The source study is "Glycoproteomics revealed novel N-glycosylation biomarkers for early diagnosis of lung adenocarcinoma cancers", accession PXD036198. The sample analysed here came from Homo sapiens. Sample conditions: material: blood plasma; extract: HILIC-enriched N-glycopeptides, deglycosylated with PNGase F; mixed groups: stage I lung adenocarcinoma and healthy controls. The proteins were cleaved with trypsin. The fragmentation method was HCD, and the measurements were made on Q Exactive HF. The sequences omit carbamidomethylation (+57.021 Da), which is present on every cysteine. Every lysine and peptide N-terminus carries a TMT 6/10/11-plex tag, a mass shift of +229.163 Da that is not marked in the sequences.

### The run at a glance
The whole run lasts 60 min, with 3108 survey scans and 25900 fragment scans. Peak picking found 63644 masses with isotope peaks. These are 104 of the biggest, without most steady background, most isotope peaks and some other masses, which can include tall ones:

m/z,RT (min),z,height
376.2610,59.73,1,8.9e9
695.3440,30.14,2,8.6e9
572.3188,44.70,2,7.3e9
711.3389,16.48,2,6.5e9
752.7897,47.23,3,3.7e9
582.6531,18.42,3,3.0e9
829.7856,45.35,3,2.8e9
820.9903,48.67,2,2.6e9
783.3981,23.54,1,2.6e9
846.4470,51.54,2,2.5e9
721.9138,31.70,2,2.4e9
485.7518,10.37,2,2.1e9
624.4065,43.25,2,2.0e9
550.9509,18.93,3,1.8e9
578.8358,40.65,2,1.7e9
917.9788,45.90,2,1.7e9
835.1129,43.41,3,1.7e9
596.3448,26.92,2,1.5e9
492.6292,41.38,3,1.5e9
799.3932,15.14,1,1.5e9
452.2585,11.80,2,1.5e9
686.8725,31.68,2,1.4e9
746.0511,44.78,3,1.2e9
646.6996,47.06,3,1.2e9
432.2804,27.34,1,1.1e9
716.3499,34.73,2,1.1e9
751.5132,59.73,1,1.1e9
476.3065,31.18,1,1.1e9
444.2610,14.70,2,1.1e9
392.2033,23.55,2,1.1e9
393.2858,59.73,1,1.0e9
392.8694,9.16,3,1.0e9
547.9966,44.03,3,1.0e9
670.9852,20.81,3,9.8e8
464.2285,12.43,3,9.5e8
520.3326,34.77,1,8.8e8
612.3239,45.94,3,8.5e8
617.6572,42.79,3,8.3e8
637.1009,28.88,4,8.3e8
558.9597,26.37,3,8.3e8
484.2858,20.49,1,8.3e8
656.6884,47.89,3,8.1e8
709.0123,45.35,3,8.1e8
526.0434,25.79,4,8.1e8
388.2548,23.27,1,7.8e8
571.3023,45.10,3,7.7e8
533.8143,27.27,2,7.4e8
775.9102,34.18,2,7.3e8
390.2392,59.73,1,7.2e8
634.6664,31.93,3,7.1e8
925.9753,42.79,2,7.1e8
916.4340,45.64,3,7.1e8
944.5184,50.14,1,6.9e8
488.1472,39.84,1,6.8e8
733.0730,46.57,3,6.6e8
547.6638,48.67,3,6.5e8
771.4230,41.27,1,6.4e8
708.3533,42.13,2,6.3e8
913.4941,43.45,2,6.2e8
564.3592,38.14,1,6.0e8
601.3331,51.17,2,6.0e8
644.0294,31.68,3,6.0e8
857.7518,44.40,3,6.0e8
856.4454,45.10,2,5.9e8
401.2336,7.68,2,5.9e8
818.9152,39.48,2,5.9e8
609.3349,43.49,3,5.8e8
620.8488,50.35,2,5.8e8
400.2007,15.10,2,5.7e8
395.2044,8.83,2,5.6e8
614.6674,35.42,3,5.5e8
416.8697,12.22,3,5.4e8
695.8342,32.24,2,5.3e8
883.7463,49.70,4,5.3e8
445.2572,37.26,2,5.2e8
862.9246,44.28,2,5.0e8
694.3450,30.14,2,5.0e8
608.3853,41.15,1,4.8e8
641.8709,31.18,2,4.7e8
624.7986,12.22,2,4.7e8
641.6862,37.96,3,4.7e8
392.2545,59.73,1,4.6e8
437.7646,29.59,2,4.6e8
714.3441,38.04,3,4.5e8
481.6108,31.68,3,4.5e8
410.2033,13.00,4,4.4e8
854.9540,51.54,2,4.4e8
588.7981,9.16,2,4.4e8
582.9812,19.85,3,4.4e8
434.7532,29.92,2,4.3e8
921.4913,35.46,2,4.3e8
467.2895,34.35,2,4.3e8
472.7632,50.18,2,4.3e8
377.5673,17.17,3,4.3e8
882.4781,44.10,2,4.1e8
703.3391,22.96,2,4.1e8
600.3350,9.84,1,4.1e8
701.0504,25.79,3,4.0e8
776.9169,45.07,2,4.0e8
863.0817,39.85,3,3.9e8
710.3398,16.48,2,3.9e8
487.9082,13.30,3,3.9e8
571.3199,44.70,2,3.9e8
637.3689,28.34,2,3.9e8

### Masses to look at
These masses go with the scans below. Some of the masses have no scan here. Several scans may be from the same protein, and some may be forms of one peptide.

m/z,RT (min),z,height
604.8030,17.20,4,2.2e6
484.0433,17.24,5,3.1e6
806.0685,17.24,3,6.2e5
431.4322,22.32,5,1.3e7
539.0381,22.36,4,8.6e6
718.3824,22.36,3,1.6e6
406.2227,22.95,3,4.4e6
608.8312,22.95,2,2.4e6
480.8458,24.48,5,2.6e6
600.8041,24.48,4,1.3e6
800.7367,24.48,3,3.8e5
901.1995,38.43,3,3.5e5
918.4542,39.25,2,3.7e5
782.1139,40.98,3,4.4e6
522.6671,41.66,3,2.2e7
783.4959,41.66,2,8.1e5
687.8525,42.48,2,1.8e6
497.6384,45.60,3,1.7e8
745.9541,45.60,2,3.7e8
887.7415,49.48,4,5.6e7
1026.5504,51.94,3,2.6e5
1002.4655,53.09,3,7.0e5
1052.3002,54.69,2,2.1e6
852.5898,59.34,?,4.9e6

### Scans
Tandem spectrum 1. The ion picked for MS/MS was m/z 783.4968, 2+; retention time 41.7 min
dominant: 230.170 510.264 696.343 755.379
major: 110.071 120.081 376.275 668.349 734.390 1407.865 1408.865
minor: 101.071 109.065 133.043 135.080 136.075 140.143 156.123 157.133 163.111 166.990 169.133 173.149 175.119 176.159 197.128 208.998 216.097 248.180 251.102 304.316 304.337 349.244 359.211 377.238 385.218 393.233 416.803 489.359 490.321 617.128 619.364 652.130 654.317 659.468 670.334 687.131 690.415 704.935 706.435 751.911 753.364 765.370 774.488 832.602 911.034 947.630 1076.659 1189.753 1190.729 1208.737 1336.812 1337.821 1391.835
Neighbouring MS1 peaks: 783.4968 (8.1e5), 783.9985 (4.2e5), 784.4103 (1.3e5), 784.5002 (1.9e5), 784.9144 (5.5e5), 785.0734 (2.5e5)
Annotation: 376.275: y1 +K | 832.602: y3 +VK | 947.630: y4 +D | 1189.753: y6 +LE | 377.238: b1 +F | 490.321: b2 +L | 619.364: b3 +E | 734.390: b4 +D | 349.244: a1 | 774.488: prec-H2O^2 | 120.081: immonium F | 230.170: cleaved tag
Assignment: FLEDVKK
Posterior probability: 0.95

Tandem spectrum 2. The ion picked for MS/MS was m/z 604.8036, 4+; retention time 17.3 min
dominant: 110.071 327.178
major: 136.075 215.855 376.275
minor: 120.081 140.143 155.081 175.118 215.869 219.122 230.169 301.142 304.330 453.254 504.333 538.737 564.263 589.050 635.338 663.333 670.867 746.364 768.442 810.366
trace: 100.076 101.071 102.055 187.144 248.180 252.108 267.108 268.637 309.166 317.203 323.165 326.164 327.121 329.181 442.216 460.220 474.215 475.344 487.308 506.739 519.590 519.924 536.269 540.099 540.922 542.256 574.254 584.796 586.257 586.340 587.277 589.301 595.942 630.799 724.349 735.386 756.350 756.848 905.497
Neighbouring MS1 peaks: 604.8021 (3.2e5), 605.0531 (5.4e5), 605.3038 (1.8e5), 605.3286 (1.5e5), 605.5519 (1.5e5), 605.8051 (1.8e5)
Annotation: 376.275: y1 +K | 504.333: y2 +Q | 768.442: y4 +YT | 905.497: y5 +H | 453.254: y5^2 | 670.867: y9^2 | 735.386: y10^2 +E | 317.203: b1 +S | 564.263: b3 +CS | 663.333: b4 +V | 810.366: b5 +M[Oxidation] | 474.215: b6^2 +H | 538.737: b7^2 +E | 574.254: b8^2 +A | 630.799: b9^2 +L | 756.350: b11^2 +HN | 487.308: y2-NH3 | 746.364: b5-CH4SO | 536.269: a3 | 635.338: a4 | 252.108: int(HN) | 267.108: int(HE) | 101.071: immonium Q | 102.055: immonium E | 110.071: immonium H | 136.075: immonium Y | 230.169: cleaved tag | 756.848: b11^2 isotope
Assignment: SCSVM[Oxidation]HEALHNHYTQK
Posterior probability: 0.99

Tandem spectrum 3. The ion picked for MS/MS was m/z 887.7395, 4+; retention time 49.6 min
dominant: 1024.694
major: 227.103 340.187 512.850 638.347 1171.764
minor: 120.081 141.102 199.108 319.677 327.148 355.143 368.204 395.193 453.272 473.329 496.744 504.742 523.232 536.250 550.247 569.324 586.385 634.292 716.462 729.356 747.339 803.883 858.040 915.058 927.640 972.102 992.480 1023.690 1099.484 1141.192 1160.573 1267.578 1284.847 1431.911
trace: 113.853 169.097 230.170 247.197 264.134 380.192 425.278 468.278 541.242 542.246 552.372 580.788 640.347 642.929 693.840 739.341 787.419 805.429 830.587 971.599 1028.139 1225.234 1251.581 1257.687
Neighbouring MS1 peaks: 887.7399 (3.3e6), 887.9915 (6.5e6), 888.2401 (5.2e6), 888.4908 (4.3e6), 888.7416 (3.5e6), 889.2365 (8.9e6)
Annotation: 473.329: y2 +PK | 830.587: y3 +K | 927.640: y4 +P | 1024.694: y5 +P | 512.850: y5^2 | 1171.764: y6 +F | 586.385: y6^2 | 1284.847: y7 +L | 642.929: y7^2 | 1431.911: y8 +F | 716.462: y8^2 | 858.040: y11^2 +PSV | 915.058: y13^2 +GG | 971.599: y14^2 +L | 1028.139: y15^2 +L | 1141.192: y17^2 +PE | 1225.234: y19^2 +PA | 468.278: b2 +TH | 569.324: b3 +T | 729.356: b4 +C | 1099.484: b7 +P[Oxidation]PC | 550.247: b7^2 | 1267.578: b9 +PA | 634.292: b9^2 | 747.339: b11^2 +PE | 803.883: b12^2 +L | 541.242: b7-H2O^2 | 141.102: int(PA-CO) | 169.097: int(PA) | 199.108: int(PE-CO) | 227.103: int(PE) | 340.187: int(PEL) | 355.143: int(PCP) | 395.193: int(PAPE) | 453.272: int(PELL) | 523.232: int(PCPAP) | 552.372: int(PPK) | 120.081: immonium F | 230.170: cleaved tag | 972.102: y14^2 isotope
Assignment: THTCP[Oxidation]PCPAPELLGGPSVFLFPPKPK
Posterior probability: 0.35
Other candidates: THTCPP[Oxidation]CPAPELLGGPSVFLFPPKPK, probability 0.35

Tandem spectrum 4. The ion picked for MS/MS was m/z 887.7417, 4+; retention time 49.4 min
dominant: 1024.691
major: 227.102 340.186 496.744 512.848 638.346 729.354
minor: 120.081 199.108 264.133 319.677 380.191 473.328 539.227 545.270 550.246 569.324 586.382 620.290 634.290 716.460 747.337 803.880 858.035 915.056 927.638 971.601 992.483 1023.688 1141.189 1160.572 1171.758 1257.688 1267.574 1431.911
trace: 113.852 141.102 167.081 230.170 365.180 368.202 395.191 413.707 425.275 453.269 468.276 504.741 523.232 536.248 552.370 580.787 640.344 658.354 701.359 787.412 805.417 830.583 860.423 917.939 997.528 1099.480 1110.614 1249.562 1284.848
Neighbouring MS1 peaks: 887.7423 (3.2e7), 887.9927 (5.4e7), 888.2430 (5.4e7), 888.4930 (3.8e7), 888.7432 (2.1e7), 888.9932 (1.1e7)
Annotation: 473.328: y2 +PK | 830.583: y3 +K | 927.638: y4 +P | 1024.691: y5 +P | 512.848: y5^2 | 1171.758: y6 +F | 586.382: y6^2 | 1284.848: y7 +L | 1431.911: y8 +F | 716.460: y8^2 | 858.035: y11^2 +PSV | 915.056: y13^2 +GG | 971.601: y14^2 +L | 1141.189: y17^2 +PEL | 468.276: b2 +TH | 569.324: b3 +T | 729.354: b4 +C | 365.180: b4^2 | 413.707: b5^2 +P | 1099.480: b7 +P[Oxidation]C | 550.246: b7^2 | 1267.574: b9 +PA | 634.290: b9^2 | 747.337: b11^2 +PE | 803.880: b12^2 +L | 860.423: b13^2 +L | 1249.562: b9-H2O | 701.359: a4 | 199.108: int(PE-CO) | 227.102: int(PE) | 340.186: int(PEL) | 395.191: int(PAPE) | 453.269: int(PELL) | 539.227: int(PP[Oxidation]CPA) | 552.370: int(PPK) | 120.081: immonium F | 230.170: cleaved tag
Assignment: THTCPP[Oxidation]CPAPELLGGPSVFLFPPKPK
Posterior probability: 0.80
Other candidates: THTCP[Oxidation]PCPAPELLGGPSVFLFPPKPK, probability 0.10

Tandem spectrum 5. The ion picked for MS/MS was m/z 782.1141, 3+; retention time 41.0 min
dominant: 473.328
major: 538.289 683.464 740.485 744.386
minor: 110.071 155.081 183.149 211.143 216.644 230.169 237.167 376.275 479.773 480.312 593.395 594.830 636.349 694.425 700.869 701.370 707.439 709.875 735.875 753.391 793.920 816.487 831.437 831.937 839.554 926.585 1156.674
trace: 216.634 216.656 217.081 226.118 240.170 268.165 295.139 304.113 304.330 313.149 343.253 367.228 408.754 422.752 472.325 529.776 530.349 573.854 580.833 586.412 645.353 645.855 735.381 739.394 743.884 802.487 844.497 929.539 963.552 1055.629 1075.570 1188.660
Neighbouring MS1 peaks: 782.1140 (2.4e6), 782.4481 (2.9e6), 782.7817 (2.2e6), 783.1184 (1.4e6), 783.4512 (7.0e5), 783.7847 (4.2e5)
Annotation: 376.275: y1 +K | 473.328: y2 +P | 237.167: y2^2 | 586.412: y3 +L | 683.464: y4 +P | 740.485: y5 +G | 839.554: y6 +V | 926.585: y7 +S | 1055.629: y8 +E | 1156.674: y9 +T | 343.253: b1 +L | 480.312: b2 +H | 593.395: b3 +I | 707.439: b4 +N | 844.497: b5 +H | 422.752: b5^2 | 479.773: b6^2 +N | 155.081: int(GP) | 183.149: int(PL-CO) | 211.143: int(PL) | 217.081: int(ES) | 268.165: int(GPL) | 110.071: immonium H | 230.169: cleaved tag
Assignment: LHINHNNLTESVGPLPK as its M+3 isotope
Posterior probability: 0.65
Other candidates: LHINHNN[Deamidated]LTESVGPLPK as its M+2 isotope, probability 0.30

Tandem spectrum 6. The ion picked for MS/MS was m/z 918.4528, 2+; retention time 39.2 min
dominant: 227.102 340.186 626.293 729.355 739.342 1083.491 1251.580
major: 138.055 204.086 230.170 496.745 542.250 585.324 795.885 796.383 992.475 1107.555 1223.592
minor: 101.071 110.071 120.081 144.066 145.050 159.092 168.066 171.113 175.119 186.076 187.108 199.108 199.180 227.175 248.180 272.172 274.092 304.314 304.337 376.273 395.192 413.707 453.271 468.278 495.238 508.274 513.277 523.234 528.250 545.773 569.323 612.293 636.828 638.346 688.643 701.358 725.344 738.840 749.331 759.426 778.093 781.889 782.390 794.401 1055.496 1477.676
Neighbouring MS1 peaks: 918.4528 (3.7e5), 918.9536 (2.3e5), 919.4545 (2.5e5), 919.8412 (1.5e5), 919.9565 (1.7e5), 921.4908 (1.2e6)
Annotation: 585.324: y6 | 1107.555: y11 | 468.278: b2 +TH | 569.323: b3 +T | 729.355: b4 +C | 1083.491: b7 +PPC | 542.250: b7^2 | 1251.580: b9 +PA | 626.293: b9^2 | 1477.676: b11 +PE | 739.342: b11^2 | 795.885: b12^2 +L | 638.346: y7-H2O | 701.358: a4 | 1055.496: a7 | 1223.592: a9 | 171.113: int(LG) | 199.108: int(PE-CO) | 199.180: int(LL-CO) | 227.102: int(PE) | 227.175: int(LL) | 340.186: int(PEL) | 395.192: int(PAPE) | 453.271: int(PELL) | 508.274: int(PAPEL) | 523.234: int(PPCPA) | 110.071: immonium H | 230.170: cleaved tag | 796.383: b12^2 isotope
Assignment: THTCPPCPAPELLGG
Posterior probability: 0.99

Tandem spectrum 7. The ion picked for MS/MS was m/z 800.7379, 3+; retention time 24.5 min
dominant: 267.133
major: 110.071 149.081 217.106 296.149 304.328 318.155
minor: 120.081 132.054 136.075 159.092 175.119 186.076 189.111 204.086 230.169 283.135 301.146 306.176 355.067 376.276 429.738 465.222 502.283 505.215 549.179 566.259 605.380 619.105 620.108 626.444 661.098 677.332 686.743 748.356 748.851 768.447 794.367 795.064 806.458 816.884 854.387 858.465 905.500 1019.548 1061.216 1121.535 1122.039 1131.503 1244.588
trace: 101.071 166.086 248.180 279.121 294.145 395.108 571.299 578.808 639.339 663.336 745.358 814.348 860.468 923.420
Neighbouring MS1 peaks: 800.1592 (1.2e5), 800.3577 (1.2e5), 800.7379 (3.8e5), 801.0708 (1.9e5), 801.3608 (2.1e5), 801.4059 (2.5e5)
Relative to scan 2, the neutral mass is about 15.99 Da lighter. The peaks in common include that scan's b4, y1, y4 and y5. Moved by the same mass, divided by the ion's charge: scan 2's b5 to 794.367, b8^2 to 566.259, b11^2 to 748.356.
Annotation: 376.276: y1 +K | 605.380: y3 +TQ | 768.447: y4 +Y | 905.500: y5 +H | 1019.548: y6 +N | 578.808: y7^2 +H | 663.336: b4 | 794.367: b5 +M | 1131.503: b8 +HEA | 566.259: b8^2 | 1244.588: b9 +L | 748.356: b11^2 +HN | 816.884: b12^2 +H | 795.064: prec-NH3^3 | 101.071: immonium Q | 110.071: immonium H | 136.075: immonium Y | 230.169: cleaved tag
Assignment: SCSVMHEALHNHYTQK
Posterior probability: 0.99

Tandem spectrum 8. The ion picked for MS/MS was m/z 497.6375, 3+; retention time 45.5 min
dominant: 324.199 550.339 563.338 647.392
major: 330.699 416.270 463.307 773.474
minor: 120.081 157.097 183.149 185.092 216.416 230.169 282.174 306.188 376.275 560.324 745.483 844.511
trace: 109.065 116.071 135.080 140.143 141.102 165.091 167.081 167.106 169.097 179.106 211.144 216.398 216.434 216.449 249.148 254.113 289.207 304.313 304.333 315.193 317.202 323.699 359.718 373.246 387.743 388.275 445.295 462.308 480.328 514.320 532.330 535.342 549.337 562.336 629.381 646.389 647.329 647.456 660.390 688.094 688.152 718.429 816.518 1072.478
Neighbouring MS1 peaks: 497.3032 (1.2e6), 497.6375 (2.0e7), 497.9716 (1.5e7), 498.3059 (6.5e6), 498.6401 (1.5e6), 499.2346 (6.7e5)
Annotation: 376.275: y1 +K | 463.307: y2 +S | 550.339: y3 +S | 647.392: y4 +P | 324.199: y4^2 | 718.429: y5 +A | 359.718: y5^2 | 317.202: b1 +S | 416.270: b2 +V | 563.338: b3 +F | 660.390: b4 +P | 773.474: b5 +L | 844.511: b6 +A | 445.295: y2-H2O | 532.330: y3-H2O | 629.381: y4-H2O | 315.193: y4-H2O^2 | 289.207: a1 | 388.275: a2 | 535.342: a3 | 745.483: a5 | 816.518: a6 | 141.102: int(AP-CO) | 157.097: int(PS-CO) | 167.081: int(PS-H2O) | 169.097: int(AP) | 183.149: int(PL-CO) | 185.092: int(PS) | 211.144: int(PL) | 120.081: immonium F | 230.169: cleaved tag
Assignment: SVFPLAPSSK
Posterior probability: 0.99

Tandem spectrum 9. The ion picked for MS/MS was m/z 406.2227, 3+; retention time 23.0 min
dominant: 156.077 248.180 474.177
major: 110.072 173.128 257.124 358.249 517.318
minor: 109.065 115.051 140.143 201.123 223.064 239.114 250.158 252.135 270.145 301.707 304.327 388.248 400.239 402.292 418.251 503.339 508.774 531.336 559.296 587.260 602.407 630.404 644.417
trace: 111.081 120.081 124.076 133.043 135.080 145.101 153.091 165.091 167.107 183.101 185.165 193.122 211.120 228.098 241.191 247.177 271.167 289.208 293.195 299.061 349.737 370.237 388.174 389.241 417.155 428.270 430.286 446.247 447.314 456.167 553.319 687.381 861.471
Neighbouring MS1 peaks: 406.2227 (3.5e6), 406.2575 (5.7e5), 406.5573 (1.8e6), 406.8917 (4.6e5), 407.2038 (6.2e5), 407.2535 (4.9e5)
Annotation: 156.077: y1 +H | 257.124: y2 +T | 417.155: y3 +C | 474.177: y4 +G | 587.260: y5 +L | 430.286: b2 +VT | 517.318: b3 +S | 630.404: b4 +L | 239.114: y2-H2O | 456.167: y4-H2O | 402.292: a2 | 602.407: a4 | 173.128: int(SL-CO) | 201.123: int(SL) | 110.072: immonium H | 133.043: immonium C(cam)
Assignment: VTSLLGCTH
Posterior probability: 0.99

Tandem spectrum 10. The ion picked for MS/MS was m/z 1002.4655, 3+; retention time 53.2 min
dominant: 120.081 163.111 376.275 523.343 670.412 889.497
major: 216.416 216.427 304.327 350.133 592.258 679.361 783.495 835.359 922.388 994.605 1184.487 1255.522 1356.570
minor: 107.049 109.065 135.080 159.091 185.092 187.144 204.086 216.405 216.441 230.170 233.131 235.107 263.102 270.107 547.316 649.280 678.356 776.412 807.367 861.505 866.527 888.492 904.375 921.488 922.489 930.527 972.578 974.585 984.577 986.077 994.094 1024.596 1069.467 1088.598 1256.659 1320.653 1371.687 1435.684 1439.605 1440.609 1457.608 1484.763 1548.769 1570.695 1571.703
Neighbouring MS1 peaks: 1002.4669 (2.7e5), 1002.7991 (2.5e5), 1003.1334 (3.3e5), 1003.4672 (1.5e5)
Annotation: 376.275: y1 +K | 523.343: y2 +F | 670.412: y3 +F | 783.495: y4 +L | 930.527: y5 +M[Oxidation] | 1088.598: y7 +GT | 592.258: b3 +CSD | 649.280: b4 +G | 835.359: b5 +W | 922.388: b6 +S | 1069.467: b7 +F | 1184.487: b8 +D | 1255.522: b9 +A | 1356.570: b10 +T | 1457.608: b11 +T | 1570.695: b12 +L | 866.527: y5-CH4SO | 1024.596: y7-CH4SO | 904.375: b6-H2O | 1439.605: b11-H2O | 807.367: a5 | 235.107: int(SF) | 263.102: int(FD) | 350.133: int(SFD) | 120.081: immonium F | 159.091: immonium W | 230.170: cleaved tag | 1440.609: b11-H2O isotope | 1571.703: b12 isotope
Assignment: CSDGWSFDATTLDDN[Deamidated]GTM[Oxidation]LFFK as its M+2 isotope
Posterior probability: 0.70
Other candidates: CSDGWSFDATTLDDNGTM[Oxidation]LFFK as its M+3 isotope, probability 0.20

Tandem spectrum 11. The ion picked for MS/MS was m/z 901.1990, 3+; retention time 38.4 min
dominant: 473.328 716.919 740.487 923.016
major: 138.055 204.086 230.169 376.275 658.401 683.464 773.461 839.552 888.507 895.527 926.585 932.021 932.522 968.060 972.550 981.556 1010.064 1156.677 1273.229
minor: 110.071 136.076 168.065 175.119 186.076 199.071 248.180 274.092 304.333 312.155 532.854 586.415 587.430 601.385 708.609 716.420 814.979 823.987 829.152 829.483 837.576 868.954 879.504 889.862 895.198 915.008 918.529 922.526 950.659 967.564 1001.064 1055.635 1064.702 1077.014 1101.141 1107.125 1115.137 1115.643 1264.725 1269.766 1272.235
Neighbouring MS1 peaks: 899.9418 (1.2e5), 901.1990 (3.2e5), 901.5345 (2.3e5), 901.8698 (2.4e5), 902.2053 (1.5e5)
Annotation: 376.275: y1 +K | 473.328: y2 +P | 586.415: y3 +L | 683.464: y4 +P | 740.487: y5 +G | 839.552: y6 +V | 926.585: y7 +S | 1055.635: y8 +E | 1156.677: y9 +T | 1269.766: y10 +L | 932.021: y15^2 | 587.430: b1 +K | 837.576: b3 +LH | 950.659: b4 +I | 1064.702: b5 +N | 532.854: b5^2 | 601.385: b6^2 +H | 658.401: b7^2 +N | 923.016: y15-H2O^2 | 110.071: immonium H | 230.169: cleaved tag | 932.522: y15^2 isotope
Assignment: KLHINHNN[Deamidated]LTESVGPLPK as its M+2 isotope
Posterior probability: 0.45
Other candidates: KLHINHNNLTESVGPLPK as its M+3 isotope, probability 0.40

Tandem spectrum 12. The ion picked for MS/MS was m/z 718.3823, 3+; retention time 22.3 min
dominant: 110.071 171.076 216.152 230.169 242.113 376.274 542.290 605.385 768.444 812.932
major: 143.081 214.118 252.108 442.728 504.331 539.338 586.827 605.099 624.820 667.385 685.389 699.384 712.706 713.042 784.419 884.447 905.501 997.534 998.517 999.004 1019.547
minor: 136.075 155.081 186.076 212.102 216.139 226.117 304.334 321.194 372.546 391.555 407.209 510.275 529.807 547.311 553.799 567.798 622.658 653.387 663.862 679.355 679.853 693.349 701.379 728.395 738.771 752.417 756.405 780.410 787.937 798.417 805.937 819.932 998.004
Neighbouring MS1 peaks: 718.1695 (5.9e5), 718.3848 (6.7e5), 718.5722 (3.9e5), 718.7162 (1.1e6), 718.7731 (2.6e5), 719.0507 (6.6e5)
Against scan 7, this peptide measures about 247.07 Da lighter. The peaks in common include that scan's y1, y3, y4, y5 and y6. Moved by the same mass, divided by the ion's charge: scan 7's b5 to 547.311 (b3 here), b8 to 884.447 (b6 here), b8^2 to 442.728 (b6^2 here), b9 to 997.534 (b7 here), b11^2 to 624.820 (b9^2 here).
Annotation: 376.274: y1 +K | 504.331: y2 +Q | 605.385: y3 +T | 768.444: y4 +Y | 905.501: y5 +H | 1019.547: y6 +N | 510.275: y6^2 | 547.311: b3 +SVM | 407.209: b5^2 +HE | 884.447: b6 +A | 442.728: b6^2 | 997.534: b7 +L | 567.798: b8^2 +H | 624.820: b9^2 +N | 693.349: b10^2 +H | 712.706: prec-NH3^3 | 110.071: immonium H | 136.075: immonium Y | 230.169: cleaved tag | 713.042: prec-NH3^3 isotope
Assignment: SVMHEALHNHYTQK
Posterior probability: 0.99

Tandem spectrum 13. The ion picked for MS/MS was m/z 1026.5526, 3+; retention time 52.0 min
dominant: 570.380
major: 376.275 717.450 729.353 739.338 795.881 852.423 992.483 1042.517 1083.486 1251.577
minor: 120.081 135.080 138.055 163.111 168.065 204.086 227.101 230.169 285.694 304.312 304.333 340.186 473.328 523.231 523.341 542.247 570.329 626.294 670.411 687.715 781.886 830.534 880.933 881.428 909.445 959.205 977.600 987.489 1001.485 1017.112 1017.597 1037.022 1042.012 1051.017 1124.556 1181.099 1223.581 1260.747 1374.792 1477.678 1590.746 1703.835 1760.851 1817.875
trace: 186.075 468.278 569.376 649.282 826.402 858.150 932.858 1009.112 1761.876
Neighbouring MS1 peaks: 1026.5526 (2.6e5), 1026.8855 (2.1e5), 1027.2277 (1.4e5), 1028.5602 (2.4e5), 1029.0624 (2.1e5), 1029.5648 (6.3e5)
Compared with scan 6, the neutral mass is about 1241.74 Da heavier. Recurring here: that scan's b4, b7, b7^2, b9, b9^2, b11, b11^2 and b12^2.
Annotation: 376.275: y1 +K | 473.328: y2 +P | 570.380: y3 +P | 285.694: y3^2 | 717.450: y4 +F | 830.534: y5 +L | 977.600: y6 +F | 1260.747: y9 +PSV | 1374.792: y11 +GG | 468.278: b2 +TH | 729.353: b4 +TC | 826.402: b5 +P | 1083.486: b7 +PC | 542.247: b7^2 | 1251.577: b9 +PA | 626.294: b9^2 | 1477.678: b11 +PE | 739.338: b11^2 | 1590.746: b12 +L | 795.881: b12^2 | 1703.835: b13 +L | 852.423: b13^2 | 1760.851: b14 +G | 880.933: b14^2 | 1817.875: b15 +G | 909.445: b15^2 | 1001.485: b17^2 +PS | 1051.017: b18^2 +V | 1124.556: b19^2 +F | 1181.099: b20^2 +L | 992.483: b17-H2O^2 | 1042.012: b18-H2O^2 | 1223.581: a9 | 227.101: int(PE) | 340.186: int(PEL) | 523.231: int(PPCPA) | 120.081: immonium F | 230.169: cleaved tag | 881.428: b14^2 isotope | 1042.517: b18-H2O^2 isotope
Assignment: THTCPPCPAPELLGGPSVFLFPPK
Posterior probability: 0.99

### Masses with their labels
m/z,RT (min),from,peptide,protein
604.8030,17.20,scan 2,SCSVM[Oxidation]HEALHNHYTQK,Immunoglobulin gamma-1 heavy chain (P0DOX5) (or a close relative)
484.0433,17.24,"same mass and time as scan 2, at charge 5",SCSVM[Oxidation]HEALHNHYTQK,Immunoglobulin gamma-1 heavy chain (P0DOX5) (or a close relative)
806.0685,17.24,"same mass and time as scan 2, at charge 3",SCSVM[Oxidation]HEALHNHYTQK,Immunoglobulin gamma-1 heavy chain (P0DOX5) (or a close relative)
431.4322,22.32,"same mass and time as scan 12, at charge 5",SVMHEALHNHYTQK,Immunoglobulin gamma-1 heavy chain (P0DOX5) (or a close relative)
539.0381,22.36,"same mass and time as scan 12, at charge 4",SVMHEALHNHYTQK,Immunoglobulin gamma-1 heavy chain (P0DOX5) (or a close relative)
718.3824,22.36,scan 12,SVMHEALHNHYTQK,Immunoglobulin gamma-1 heavy chain (P0DOX5) (or a close relative)
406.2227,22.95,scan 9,VTSLLGCTH,HPX
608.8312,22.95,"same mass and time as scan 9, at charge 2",VTSLLGCTH,HPX
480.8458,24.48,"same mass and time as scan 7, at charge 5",SCSVMHEALHNHYTQK,Immunoglobulin gamma-1 heavy chain (P0DOX5) (or a close relative)
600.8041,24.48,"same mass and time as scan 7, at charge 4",SCSVMHEALHNHYTQK,Immunoglobulin gamma-1 heavy chain (P0DOX5) (or a close relative)
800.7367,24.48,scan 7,SCSVMHEALHNHYTQK,Immunoglobulin gamma-1 heavy chain (P0DOX5) (or a close relative)
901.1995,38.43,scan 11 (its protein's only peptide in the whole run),KLHINHNN[Deamidated]LTESVGPLPK as its M+2 isotope (uncertain),LUM (rests on one peptide)
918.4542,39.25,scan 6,THTCPPCPAPELLGG,Immunoglobulin gamma-1 heavy chain (P0DOX5) (or a close relative)
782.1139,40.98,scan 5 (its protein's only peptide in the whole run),LHINHNNLTESVGPLPK as its M+3 isotope (uncertain),LUM (rests on one peptide)
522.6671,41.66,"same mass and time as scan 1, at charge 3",FLEDVKK,SERPINA1
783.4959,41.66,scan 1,FLEDVKK,SERPINA1
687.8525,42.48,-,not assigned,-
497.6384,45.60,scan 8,SVFPLAPSSK,Immunoglobulin gamma-1 heavy chain (P0DOX5) (or a close relative)
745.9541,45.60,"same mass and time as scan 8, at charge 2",SVFPLAPSSK,Immunoglobulin gamma-1 heavy chain (P0DOX5) (or a close relative)
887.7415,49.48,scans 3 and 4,THTCPP[Oxidation]CPAPELLGGPSVFLFPPKPK (site uncertain),Immunoglobulin gamma-1 heavy chain (P0DOX5) (or a close relative)
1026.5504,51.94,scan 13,THTCPPCPAPELLGGPSVFLFPPK,Immunoglobulin gamma-1 heavy chain (P0DOX5) (or a close relative)
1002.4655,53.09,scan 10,CSDGWSFDATTLDDN[Deamidated]GTM[Oxidation]LFFK as its M+2 isotope (uncertain),HPX
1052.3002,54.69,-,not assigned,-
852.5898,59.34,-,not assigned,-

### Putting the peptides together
- Scans 2, 4, 6, 7, 8, 12 and 13: 6 peptides of Immunoglobulin gamma-1 heavy chain (P0DOX5). These scans cover residues 126-135, 225-250 and 426-441 of its 449 residues. Each could also come from a close relative. Scan 3 may belong here too.
- Scans 5 and 11: 2 peptides of Lumican (LUM, P51884). These scans cover residues 120-137 of its 338 residues.
- Scans 9 and 10: 2 peptides of Hemopexin (HPX, P02790). These scans cover residues 50-71 and 454-462 of its 462 residues.